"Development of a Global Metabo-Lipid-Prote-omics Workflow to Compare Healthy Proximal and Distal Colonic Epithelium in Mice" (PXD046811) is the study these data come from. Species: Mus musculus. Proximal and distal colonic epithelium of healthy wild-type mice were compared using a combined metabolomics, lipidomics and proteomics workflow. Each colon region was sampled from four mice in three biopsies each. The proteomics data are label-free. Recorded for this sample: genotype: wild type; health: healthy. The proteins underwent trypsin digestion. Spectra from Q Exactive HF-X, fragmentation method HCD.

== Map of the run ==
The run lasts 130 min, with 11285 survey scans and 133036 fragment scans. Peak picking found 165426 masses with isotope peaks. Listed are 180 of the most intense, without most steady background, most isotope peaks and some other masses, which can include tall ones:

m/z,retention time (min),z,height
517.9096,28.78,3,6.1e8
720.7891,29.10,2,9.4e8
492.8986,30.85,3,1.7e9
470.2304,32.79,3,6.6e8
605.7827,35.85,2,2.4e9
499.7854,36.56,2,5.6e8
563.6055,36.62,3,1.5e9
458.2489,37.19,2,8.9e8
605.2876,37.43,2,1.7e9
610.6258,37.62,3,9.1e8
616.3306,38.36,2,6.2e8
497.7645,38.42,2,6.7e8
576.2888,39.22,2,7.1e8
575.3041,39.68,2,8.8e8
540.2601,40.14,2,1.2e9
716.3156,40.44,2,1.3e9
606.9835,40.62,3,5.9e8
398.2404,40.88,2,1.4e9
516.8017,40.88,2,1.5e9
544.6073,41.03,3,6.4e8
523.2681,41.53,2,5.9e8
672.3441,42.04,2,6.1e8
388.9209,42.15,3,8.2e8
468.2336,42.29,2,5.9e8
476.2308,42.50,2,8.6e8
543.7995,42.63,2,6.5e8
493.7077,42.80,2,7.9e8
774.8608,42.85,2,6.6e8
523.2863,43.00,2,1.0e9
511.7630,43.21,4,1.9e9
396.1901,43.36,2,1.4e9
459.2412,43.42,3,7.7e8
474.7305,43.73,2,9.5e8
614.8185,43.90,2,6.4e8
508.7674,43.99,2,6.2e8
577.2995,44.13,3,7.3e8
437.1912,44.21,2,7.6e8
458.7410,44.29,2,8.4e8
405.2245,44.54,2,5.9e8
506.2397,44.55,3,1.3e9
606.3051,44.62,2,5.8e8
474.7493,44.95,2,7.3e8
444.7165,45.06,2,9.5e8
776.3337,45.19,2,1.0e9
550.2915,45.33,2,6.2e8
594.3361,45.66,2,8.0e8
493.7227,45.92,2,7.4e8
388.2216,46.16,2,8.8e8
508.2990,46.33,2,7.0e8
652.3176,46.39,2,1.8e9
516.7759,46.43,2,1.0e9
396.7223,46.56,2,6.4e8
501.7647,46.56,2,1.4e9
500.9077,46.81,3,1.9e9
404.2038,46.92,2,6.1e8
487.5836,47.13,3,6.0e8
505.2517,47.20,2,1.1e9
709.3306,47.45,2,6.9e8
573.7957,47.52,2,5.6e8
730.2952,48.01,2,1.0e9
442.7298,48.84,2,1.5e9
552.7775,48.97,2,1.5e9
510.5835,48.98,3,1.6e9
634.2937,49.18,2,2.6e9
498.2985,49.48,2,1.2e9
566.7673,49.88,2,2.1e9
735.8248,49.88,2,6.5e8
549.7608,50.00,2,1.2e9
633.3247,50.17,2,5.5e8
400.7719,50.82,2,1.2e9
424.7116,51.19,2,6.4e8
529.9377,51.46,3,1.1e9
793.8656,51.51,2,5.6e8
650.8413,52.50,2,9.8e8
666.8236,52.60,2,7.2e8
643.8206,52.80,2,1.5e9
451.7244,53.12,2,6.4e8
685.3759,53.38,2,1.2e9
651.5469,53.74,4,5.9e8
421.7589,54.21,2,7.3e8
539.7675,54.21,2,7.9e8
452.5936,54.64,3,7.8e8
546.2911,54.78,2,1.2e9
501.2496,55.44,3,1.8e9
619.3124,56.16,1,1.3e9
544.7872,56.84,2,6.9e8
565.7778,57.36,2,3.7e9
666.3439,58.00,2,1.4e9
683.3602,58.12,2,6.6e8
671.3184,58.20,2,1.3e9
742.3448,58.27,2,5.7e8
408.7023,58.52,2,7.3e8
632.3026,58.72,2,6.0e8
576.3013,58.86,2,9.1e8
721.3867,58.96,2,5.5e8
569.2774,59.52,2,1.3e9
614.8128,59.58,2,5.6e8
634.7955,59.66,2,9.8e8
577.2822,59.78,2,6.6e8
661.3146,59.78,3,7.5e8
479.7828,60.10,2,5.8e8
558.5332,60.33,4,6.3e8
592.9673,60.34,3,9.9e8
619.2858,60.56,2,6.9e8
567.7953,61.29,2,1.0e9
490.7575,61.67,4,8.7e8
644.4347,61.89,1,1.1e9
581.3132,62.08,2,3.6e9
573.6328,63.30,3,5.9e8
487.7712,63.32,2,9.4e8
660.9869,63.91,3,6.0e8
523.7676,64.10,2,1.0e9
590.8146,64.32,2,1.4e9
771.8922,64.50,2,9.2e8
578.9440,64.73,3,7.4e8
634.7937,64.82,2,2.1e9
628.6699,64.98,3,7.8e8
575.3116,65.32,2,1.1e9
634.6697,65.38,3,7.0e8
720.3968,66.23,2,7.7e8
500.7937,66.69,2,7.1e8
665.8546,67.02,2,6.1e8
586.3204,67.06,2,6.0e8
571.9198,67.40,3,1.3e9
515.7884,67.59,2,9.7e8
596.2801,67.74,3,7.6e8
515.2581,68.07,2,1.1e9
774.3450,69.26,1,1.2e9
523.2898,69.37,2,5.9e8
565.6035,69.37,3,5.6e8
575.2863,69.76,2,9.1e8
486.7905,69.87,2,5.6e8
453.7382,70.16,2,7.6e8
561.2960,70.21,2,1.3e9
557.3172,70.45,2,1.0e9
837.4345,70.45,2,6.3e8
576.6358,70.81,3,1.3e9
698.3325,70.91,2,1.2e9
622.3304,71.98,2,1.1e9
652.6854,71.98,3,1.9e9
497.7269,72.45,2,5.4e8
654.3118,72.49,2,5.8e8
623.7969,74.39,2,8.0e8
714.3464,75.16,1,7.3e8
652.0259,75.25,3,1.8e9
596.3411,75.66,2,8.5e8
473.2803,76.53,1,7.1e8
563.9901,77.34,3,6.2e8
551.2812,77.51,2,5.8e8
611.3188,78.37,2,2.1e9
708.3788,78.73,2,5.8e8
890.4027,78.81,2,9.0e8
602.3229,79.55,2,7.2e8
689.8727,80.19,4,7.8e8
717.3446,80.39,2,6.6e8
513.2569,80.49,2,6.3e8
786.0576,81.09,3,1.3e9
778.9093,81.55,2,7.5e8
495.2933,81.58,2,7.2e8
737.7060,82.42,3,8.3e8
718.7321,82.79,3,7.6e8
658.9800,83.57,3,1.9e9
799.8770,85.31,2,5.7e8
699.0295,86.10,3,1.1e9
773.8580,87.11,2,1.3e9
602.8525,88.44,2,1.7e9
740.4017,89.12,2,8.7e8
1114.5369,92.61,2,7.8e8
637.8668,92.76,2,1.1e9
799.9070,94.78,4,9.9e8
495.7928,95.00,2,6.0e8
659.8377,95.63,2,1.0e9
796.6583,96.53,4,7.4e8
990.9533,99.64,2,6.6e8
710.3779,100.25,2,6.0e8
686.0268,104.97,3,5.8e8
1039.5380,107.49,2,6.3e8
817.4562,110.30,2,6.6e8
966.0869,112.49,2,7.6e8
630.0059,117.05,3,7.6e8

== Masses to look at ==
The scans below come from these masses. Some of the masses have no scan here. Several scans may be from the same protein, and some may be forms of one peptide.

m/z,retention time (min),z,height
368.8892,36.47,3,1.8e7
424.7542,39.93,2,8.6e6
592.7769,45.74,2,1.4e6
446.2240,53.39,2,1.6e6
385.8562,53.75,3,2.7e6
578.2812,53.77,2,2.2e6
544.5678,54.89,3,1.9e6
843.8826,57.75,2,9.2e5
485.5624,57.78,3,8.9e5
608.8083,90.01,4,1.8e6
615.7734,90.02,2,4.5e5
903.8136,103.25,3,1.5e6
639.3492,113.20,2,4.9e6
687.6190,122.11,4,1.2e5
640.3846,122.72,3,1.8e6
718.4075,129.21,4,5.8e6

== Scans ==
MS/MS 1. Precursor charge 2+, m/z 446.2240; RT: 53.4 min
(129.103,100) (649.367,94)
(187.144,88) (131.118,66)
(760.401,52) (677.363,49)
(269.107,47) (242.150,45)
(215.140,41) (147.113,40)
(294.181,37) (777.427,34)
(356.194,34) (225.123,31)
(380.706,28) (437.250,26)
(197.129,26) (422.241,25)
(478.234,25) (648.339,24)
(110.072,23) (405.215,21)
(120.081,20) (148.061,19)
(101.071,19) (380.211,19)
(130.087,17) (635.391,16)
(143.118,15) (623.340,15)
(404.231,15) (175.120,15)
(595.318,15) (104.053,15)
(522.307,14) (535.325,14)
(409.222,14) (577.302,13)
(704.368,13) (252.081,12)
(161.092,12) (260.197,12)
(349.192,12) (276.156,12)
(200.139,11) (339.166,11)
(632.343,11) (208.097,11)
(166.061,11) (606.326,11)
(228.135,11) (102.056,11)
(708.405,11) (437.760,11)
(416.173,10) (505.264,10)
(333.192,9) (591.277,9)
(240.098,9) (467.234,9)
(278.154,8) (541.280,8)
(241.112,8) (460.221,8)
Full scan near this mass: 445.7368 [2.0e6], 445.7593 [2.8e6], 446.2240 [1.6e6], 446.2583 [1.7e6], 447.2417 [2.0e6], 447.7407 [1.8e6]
Match: MHFSLKE (confident)
Source protein: General transcription factor IIF subunit 1 (Gtf2f1, Q3THK3)
Fragment assignments:
760.401 → y_6
269.107 → b_2
380.706 → y_6++
110.072 → Imm-H
120.081 → Imm-F
148.061 → y_1
623.340 → y_5
104.053 → Imm-M
276.156 → y_2
102.056 → Imm-E
416.173 → b_3
241.112 → a_2

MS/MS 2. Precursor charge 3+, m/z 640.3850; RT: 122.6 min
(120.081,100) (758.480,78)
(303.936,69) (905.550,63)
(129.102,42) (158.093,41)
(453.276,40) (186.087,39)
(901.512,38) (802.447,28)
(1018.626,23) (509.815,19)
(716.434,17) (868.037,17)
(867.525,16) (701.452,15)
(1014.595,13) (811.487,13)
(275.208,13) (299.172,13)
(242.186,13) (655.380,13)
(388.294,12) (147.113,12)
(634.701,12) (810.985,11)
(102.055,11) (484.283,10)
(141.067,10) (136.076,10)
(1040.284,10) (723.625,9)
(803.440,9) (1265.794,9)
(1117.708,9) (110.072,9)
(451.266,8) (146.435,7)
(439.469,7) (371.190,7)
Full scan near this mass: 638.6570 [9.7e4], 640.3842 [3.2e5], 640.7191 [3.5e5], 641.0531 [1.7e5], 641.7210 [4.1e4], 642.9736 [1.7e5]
Match: NAIDKLFVLFGAEILKK (confident)
Source protein: Transaldolase (Taldo1, Q93092)
Fragment assignments:
120.081 → Imm-F
758.480 → y_7
905.550 → y_8
129.102 → y_1-H2O
158.093 → a_2
453.276 → y_8++
186.087 → b_2
901.512 → b_8
802.447 → b_7
1018.626 → y_9
509.815 → y_9++
867.525 → y_15++
701.452 → y_6
1014.595 → b_9
811.487 → y_14++ isotope
275.208 → y_2
299.172 → b_3
242.186 → int(KL)
655.380 → b_6
388.294 → y_3
147.113 → y_1
634.701 → prec-NH3+++
810.985 → y_14++
102.055 → Imm-E
1117.708 → y_10
451.266 → b_8++
371.190 → int(GAEI)

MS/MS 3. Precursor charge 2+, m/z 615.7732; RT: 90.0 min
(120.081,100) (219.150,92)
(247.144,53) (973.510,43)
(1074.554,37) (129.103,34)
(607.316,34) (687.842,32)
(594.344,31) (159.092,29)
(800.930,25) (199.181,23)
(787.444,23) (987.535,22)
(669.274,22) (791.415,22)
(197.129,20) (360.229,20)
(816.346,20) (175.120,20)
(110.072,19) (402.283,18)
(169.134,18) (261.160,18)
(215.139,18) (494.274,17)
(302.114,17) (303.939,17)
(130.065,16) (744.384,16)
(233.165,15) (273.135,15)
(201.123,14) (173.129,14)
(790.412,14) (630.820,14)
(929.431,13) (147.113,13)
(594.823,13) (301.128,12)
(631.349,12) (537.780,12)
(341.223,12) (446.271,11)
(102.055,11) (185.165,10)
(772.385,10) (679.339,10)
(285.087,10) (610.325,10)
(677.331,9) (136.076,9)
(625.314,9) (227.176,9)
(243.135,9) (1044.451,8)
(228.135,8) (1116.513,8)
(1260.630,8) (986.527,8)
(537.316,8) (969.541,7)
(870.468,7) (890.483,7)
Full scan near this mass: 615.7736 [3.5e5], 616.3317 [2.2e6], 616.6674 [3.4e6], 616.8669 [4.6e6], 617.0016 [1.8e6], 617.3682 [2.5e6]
Match: WDLFGNC[+57.0215]YR (confident)
Source protein: Cohesin subunit SA-1 (Stag1, Q9D3E6)
Fragment assignments:
120.081 → Imm-F
159.092 → Imm-W
669.274 → y_5
816.346 → y_6
175.120 → y_1
302.114 → b_2
929.431 → y_7
136.076 → Imm-Y
1044.451 → y_8
Probable second peptide in the scan: FVLINWTGEGVNDVRK (3+), giving y_1 147.113, b_2 247.144, b_3 360.229, y_3 402.283, y_5 631.349, y_7 787.444, y_9 973.510, y_10 1074.554, y_11 1260.630

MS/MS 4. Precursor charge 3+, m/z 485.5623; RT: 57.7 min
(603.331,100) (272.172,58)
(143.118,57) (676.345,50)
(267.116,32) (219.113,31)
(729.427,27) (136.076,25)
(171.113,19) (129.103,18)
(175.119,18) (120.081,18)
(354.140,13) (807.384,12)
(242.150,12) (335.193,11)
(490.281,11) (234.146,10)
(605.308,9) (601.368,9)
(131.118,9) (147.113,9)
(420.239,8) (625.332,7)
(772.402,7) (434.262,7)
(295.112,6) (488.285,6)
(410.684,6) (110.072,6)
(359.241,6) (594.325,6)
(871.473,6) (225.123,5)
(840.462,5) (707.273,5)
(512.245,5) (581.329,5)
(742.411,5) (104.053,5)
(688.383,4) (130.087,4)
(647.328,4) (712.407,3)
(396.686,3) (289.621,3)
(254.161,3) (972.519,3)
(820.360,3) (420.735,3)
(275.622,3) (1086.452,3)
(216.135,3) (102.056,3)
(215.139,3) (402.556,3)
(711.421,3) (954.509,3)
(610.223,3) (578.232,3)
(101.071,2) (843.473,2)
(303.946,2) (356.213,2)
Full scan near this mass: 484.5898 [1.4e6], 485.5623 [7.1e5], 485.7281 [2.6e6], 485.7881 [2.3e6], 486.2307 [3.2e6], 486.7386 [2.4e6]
Match: PGGNDHEIFTDPR (possible)
Source protein: Phosphomannomutase 2 (Pmm2, Q9Z2M7), if the peptide is right
Fragment assignments:
272.172 → y_2
175.119 → y_1
120.081 → Imm-F
354.140 → b_7++
410.684 → b_8++
110.072 → Imm-H
707.273 → b_7
289.621 → b_6++
254.161 → y_2-H2O
820.360 → b_8
102.056 → Imm-E
578.232 → b_6

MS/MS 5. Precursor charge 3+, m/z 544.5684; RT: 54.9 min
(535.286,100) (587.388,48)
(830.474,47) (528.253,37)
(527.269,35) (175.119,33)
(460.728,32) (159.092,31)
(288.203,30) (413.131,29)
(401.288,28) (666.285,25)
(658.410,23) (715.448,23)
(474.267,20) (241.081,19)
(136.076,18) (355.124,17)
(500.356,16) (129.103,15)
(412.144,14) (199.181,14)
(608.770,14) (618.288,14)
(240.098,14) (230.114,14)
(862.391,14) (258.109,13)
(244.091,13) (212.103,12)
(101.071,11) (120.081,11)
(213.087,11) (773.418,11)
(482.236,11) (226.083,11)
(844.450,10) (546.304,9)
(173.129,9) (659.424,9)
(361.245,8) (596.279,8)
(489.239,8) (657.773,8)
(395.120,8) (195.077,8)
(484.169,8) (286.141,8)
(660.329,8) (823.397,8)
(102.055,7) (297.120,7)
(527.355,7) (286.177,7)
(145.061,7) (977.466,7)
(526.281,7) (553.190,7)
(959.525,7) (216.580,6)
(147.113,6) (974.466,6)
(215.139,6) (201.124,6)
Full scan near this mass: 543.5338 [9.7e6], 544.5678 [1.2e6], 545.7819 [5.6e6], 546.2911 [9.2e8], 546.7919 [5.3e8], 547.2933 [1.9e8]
Match: GGWDSRDDFNSGYR (probable)
Source protein: Eukaryotic translation initiation factor 4H (Eif4h, Q9WUK2)
Fragment assignments:
175.119 → y_1
159.092 → Imm-W
666.285 → y_11++
136.076 → Imm-Y
608.770 → y_10++
120.081 → Imm-F
482.236 → y_4
596.279 → y_5
657.773 → y_11-NH3++

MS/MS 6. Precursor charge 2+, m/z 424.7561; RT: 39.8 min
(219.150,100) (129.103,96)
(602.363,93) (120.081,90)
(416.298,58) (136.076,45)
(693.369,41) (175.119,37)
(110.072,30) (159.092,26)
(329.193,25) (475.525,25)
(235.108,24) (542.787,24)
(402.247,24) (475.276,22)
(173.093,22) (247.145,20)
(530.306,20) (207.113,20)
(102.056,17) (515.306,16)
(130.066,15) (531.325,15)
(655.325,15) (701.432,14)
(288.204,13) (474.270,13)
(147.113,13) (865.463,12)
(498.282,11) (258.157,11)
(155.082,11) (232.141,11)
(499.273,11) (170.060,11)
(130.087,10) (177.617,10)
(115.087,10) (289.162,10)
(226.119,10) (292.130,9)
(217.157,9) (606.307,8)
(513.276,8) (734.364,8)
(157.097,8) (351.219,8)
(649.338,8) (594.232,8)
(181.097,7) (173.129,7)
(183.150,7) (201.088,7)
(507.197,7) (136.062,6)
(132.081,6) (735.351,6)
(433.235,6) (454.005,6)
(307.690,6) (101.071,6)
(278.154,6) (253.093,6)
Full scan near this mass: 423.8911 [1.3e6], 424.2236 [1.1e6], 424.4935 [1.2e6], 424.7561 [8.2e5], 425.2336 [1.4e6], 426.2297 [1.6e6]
Match: FVADLRK (probable)
Source protein: Phosphomannomutase 2 (Pmm2, Q9Z2M7)
Fragment assignments:
219.150 → a_2
129.103 → y_1-H2O
602.363 → y_5
120.081 → Imm-F
416.298 → y_3
247.145 → b_2
531.325 → y_4
701.432 → y_6
147.113 → y_1
130.087 → y_1-NH3
351.219 → y_6++

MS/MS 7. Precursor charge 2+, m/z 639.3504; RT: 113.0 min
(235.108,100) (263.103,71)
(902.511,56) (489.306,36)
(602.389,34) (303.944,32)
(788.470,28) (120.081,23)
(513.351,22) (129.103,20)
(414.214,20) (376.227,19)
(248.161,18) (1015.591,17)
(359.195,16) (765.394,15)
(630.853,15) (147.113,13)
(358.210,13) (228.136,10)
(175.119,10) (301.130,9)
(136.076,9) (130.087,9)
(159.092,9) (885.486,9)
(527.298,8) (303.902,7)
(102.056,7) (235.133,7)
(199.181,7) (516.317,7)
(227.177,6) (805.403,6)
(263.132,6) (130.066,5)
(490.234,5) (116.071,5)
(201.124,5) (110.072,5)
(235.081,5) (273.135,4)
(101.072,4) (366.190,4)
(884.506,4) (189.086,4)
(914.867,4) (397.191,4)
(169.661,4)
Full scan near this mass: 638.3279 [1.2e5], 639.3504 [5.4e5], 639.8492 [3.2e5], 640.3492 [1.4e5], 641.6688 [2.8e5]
Match: DFINWLIQTK (confident)
Source protein: Pro-glucagon (Gcg, P55095)
Fragment assignments:
235.108 → a_2
263.103 → b_2
902.511 → y_7
489.306 → y_4
602.389 → y_5
788.470 → y_6
120.081 → Imm-F
129.103 → y_1-H2O
414.214 → int(INW)
248.161 → y_2
1015.591 → y_8
359.195 → y_3-NH3
147.113 → y_1
358.210 → y_3-H2O
228.136 → int(IN)
301.130 → int(NW)
130.087 → y_1-NH3
159.092 → Imm-W
885.486 → y_7-NH3
527.298 → int(INWL)
199.181 → int(LI-CO)
227.177 → int(LI)
490.234 → b_4
273.135 → int(NW-CO)
101.072 → Imm-Q
884.506 → y_7-H2O

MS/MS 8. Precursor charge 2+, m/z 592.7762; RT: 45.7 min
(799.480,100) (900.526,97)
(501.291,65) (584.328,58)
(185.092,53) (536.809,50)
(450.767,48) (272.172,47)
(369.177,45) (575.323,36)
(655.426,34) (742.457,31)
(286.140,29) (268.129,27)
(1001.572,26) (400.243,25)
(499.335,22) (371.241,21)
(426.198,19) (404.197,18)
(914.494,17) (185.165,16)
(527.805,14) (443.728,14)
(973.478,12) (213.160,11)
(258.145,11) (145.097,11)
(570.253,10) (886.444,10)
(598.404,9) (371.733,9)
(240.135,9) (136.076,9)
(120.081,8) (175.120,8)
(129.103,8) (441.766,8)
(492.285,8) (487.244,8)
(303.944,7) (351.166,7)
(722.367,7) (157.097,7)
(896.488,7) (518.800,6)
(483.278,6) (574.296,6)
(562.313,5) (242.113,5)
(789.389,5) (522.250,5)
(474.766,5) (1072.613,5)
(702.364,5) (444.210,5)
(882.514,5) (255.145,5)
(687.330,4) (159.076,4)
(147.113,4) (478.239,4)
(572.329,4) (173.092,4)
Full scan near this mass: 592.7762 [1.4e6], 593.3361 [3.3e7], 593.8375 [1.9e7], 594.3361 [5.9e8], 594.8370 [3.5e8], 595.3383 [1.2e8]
Match: EGFESISNSSK (probable)
Source protein: Conserved oligomeric Golgi complex subunit 1 (Cog1, Q9Z160)
Fragment assignments:
120.081 → Imm-F
129.103 → y_1-H2O
722.367 → y_7
522.250 → y_5
159.076 → a_2
147.113 → y_1

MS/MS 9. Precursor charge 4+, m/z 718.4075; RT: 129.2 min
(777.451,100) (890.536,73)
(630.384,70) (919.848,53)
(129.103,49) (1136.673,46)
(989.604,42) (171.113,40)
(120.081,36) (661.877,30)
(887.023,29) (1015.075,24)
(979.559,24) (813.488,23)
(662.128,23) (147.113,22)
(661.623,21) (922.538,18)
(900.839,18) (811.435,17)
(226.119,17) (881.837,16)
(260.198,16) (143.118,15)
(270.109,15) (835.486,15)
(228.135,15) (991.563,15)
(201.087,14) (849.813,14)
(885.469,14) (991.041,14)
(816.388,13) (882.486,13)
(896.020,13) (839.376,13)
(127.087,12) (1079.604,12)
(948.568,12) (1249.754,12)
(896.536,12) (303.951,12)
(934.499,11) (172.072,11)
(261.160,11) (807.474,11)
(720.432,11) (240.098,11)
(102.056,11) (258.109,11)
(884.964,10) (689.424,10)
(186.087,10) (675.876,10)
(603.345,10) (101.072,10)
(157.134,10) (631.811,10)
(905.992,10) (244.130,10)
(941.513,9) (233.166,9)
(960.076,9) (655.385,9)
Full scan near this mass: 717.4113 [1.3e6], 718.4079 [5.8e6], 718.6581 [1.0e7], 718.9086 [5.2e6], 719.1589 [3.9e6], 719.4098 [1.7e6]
Match: LGGPQEEQIKNAIDKLFVLFGAEILK (confident)
Source protein: Transaldolase (Taldo1, Q93092)
Fragment assignments:
777.451 → y_7
890.536 → y_8
630.384 → y_6
919.848 → y_25+++
129.103 → y_1-H2O
1136.673 → y_10
989.604 → y_9
171.113 → b_2
120.081 → Imm-F
661.877 → y_23++++ isotope
887.023 → y_16-H2O++
662.128 → y_23++++ 2nd isotope
147.113 → y_1
661.623 → y_23++++
900.839 → y_24+++
811.435 → b_15++
226.119 → int(PQ)
881.837 → y_23+++
260.198 → y_2
143.118 → a_2
228.135 → b_3
201.087 → int(AE)
991.041 → b_18++
896.020 → y_16++
1249.754 → y_11
261.160 → int(LF)
240.098 → int(QE-H2O)
102.056 → Imm-E
258.109 → int(QE)
689.424 → y_12++
186.087 → int(NA)
101.072 → Imm-Q
244.130 → int(DK)
941.513 → b_17++
233.166 → int(LF-CO)
960.076 → y_17++

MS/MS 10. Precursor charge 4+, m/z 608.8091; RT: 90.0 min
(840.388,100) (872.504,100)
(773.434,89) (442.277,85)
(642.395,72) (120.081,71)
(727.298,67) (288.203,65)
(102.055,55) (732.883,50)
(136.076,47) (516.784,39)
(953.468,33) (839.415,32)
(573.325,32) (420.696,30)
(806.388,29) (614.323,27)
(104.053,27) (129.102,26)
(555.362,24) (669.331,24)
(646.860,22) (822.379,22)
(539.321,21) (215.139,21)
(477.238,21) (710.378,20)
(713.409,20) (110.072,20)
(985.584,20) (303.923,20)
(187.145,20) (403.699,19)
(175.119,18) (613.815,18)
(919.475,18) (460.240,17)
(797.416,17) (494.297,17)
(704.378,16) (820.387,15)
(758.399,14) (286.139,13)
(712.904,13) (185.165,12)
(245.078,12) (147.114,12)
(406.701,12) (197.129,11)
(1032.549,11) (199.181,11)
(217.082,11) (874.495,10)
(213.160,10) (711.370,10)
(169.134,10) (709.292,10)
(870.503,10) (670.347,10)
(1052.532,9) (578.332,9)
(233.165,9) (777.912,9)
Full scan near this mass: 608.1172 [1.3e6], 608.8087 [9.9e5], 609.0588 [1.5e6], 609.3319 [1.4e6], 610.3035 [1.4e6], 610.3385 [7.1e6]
Match: VPSPLTDEEGDFILIHHEDLR (confident)
Source protein: Coiled-coil and C2 domain-containing protein 1B (Cc2d1b, Q8BRN9)
Fragment assignments:
120.081 → Imm-F
288.203 → y_2
102.055 → Imm-E
732.883 → y_12++
516.784 → y_8++
839.415 → b_8
573.325 → y_9++
806.388 → y_6
669.331 → y_5
646.860 → y_10++
710.378 → b_7
110.072 → Imm-H
403.699 → y_6++
175.119 → y_1
919.475 → y_7
460.240 → y_7++
494.297 → b_5
704.378 → y_11++
197.129 → b_2
1032.549 → y_8
169.134 → a_2
Probable second peptide in the scan: EHSSTANIIVMSLPVAR (3+), giving y_4 442.277, y_5 555.362, y_6 642.395, b_7 727.298, y_7 773.434, b_8 840.388, y_8 872.504, b_9 953.468, y_9 985.584, b_10 1052.532

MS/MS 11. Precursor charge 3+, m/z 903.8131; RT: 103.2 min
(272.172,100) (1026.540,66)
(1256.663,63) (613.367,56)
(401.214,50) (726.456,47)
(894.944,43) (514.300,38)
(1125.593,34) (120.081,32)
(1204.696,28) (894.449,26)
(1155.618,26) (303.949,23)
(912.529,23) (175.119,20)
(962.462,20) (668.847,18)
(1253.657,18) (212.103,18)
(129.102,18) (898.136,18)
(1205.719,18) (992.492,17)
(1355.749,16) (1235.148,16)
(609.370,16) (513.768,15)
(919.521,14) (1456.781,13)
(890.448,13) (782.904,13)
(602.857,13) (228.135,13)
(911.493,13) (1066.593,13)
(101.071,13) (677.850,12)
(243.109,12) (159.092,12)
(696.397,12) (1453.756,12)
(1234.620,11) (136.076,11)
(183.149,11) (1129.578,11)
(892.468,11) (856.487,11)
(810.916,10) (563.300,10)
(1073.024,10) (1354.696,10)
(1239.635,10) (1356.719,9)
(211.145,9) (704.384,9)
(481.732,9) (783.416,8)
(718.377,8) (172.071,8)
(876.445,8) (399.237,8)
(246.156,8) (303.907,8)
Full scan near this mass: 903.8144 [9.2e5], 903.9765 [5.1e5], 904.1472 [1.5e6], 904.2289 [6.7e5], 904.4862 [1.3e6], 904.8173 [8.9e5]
Match: LREPLSSQDVQTVTENWLVLEPR (confident)
Source protein: Coiled-coil and C2 domain-containing protein 1B (Cc2d1b, Q8BRN9)
Fragment assignments:
272.172 → y_2
1256.663 → y_10
613.367 → y_5
401.214 → y_3
726.456 → y_6
514.300 → y_4
1125.593 → b_10
1155.618 → y_9
912.529 → y_7
175.119 → y_1
668.847 → b_12-H2O++
1253.657 → b_11
898.136 → prec-NH3+++
992.492 → b_17++
1355.749 → y_11
609.370 → b_5
513.768 → b_9++
1456.781 → y_12
890.448 → b_16-H2O++
228.135 → int(VQ)
911.493 → b_8
101.071 → Imm-Q
677.850 → b_12++
159.092 → Imm-W
696.397 → b_6
1453.756 → b_13
183.149 → int(PL-CO)
563.300 → b_10++
1354.696 → b_12
1239.635 → y_10-NH3
211.145 → int(PL)
718.377 → b_13-H2O++
399.237 → b_3

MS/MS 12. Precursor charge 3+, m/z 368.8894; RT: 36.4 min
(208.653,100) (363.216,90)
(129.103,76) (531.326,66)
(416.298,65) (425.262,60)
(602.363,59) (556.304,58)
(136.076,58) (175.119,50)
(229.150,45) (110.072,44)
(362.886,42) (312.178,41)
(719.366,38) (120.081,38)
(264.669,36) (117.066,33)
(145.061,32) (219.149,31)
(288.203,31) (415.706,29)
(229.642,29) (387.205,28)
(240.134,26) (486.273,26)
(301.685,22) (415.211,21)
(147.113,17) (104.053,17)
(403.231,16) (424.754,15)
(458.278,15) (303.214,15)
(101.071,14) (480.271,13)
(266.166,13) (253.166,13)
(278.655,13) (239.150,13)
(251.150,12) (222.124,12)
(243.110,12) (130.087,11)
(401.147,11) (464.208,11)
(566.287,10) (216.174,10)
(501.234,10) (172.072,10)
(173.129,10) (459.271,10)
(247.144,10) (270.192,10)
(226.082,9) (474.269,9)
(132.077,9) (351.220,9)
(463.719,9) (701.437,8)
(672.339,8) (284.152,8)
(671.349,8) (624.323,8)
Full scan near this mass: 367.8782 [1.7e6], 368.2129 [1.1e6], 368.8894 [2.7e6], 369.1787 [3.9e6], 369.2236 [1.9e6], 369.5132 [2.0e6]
Relative to scan 6, the neutral mass is about 256.15 Da heavier. The peaks in common include scan 6's y_1, y_3, y_4, y_5, y_6 and y_6++.
Match: QKFVADLRK (confident)
Source protein: Phosphomannomutase 2 (Pmm2, Q9Z2M7)
Fragment assignments:
208.653 → y_3++
363.216 → prec-NH3+++
129.103 → y_1-H2O
531.326 → y_4
416.298 → y_3
602.363 → y_5
362.886 → prec-H2O+++
120.081 → b_2-H2O++
219.149 → int(FV-CO)
387.205 → b_3-NH3
240.134 → b_2-NH3
486.273 → b_4-NH3
301.685 → y_5++
147.113 → y_1
424.754 → y_7++
303.214 → y_2
101.071 → a_1
266.166 → y_4++
239.150 → b_2-H2O
130.087 → y_1-NH3
247.144 → int(FV)
270.192 → int(LR)
351.220 → y_6++
701.437 → y_6
672.339 → b_6-NH3
671.349 → b_6-H2O

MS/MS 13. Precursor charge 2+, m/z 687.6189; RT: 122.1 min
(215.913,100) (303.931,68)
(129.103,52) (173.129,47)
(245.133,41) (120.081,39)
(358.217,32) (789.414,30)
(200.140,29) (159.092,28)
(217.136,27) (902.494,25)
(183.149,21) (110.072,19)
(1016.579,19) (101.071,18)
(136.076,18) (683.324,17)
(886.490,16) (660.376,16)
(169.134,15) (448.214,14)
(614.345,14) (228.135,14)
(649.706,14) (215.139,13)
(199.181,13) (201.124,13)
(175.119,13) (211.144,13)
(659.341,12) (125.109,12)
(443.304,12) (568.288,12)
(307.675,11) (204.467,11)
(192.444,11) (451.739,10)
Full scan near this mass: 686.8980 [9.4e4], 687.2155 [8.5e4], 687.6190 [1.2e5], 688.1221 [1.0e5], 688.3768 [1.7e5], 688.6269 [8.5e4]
Match: unassigned

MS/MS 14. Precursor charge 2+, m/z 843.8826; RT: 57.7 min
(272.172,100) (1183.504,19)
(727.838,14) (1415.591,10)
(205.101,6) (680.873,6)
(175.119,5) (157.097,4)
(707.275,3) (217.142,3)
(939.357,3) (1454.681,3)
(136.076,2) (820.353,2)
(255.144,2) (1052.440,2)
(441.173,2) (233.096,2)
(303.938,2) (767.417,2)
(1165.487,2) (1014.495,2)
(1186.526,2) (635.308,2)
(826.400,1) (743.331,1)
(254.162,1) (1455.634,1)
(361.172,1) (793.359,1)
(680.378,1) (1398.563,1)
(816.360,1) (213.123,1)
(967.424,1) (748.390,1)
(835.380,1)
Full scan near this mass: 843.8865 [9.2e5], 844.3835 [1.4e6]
Match: TMPGGNDHEIFTDPR (confident)
Source protein: Phosphomannomutase 2 (Pmm2, Q9Z2M7)
Fragment assignments:
272.172 → y_2
727.838 → y_13++
1415.591 → b_13
205.101 → a_2
175.119 → y_1
939.357 → b_9
1454.681 → y_13
255.144 → y_2-NH3
1052.440 → b_10
441.173 → int(PGGND)
233.096 → b_2
1014.495 → y_8
635.308 → y_5
254.162 → y_2-H2O
793.359 → y_14++
1398.563 → b_13-NH3
748.390 → y_6
835.380 → prec-NH3++

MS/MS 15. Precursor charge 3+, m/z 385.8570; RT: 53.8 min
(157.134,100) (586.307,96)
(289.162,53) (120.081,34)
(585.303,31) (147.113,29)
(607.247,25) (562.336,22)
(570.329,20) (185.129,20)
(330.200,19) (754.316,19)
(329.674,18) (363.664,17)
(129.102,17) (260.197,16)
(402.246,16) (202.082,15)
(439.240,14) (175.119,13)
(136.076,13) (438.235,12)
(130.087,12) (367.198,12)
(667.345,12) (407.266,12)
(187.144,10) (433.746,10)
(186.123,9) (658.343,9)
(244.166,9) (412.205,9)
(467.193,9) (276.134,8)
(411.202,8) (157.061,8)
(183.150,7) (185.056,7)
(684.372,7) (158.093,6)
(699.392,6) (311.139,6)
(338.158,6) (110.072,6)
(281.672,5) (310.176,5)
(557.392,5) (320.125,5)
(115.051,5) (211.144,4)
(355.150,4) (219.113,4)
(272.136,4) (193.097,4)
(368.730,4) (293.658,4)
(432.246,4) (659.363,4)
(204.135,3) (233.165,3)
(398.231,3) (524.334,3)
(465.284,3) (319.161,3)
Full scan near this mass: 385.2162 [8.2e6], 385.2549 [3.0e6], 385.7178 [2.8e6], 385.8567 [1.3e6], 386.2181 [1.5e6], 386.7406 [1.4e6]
Match: GYRDDFLGGR (probable)
Source protein: Eukaryotic translation initiation factor 4H (Eif4h, Q9WUK2)
Fragment assignments:
289.162 → y_3
120.081 → Imm-F
607.247 → b_5
754.316 → b_6
402.246 → y_4
175.119 → y_1
136.076 → Imm-Y
158.093 → y_1-NH3
272.136 → y_3-NH3
193.097 → a_2

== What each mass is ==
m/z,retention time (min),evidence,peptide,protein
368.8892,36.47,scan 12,QKFVADLRK,Pmm2
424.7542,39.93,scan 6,FVADLRK,Pmm2
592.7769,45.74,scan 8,EGFESISNSSK,Cog1
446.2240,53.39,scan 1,MHFSLKE,Gtf2f1
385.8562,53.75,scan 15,GYRDDFLGGR,Eif4h
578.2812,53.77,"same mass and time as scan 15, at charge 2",GYRDDFLGGR,Eif4h
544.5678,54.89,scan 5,GGWDSRDDFNSGYR,Eif4h
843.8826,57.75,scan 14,TMPGGNDHEIFTDPR,Pmm2
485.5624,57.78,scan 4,PGGNDHEIFTDPR (only a guess),"Pmm2, if the peptide is right"
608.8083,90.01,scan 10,VPSPLTDEEGDFILIHHEDLR,Cc2d1b
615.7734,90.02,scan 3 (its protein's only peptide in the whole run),WDLFGNC[+57.0215]YR,Stag1 (rests on one peptide)
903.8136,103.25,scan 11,LREPLSSQDVQTVTENWLVLEPR,Cc2d1b
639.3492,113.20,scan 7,DFINWLIQTK,Gcg
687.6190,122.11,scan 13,unassigned,-
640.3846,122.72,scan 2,NAIDKLFVLFGAEILKK,Taldo1
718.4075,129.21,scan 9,LGGPQEEQIKNAIDKLFVLFGAEILK,Taldo1

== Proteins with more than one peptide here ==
- Scans 2 and 9: 2 peptides of Transaldolase (Taldo1, Q93092). These scans cover residues 72-98 of its 337 residues.
- Scans 5 and 15: 2 peptides of Eukaryotic translation initiation factor 4H (Eif4h, Q9WUK2). These scans cover residues 146-166 of its 248 residues.
- Scans 6, 12 and 14: 3 peptides of Phosphomannomutase 2 (Pmm2, Q9Z2M7). These scans cover residues 151-159 and 207-221 of its 242 residues. Scan 4 may belong here too.
- Scans 10 and 11: 2 peptides of Coiled-coil and C2 domain-containing protein 1B (Cc2d1b, Q8BRN9). These scans cover residues 581-601 and 824-846 of its 848 residues.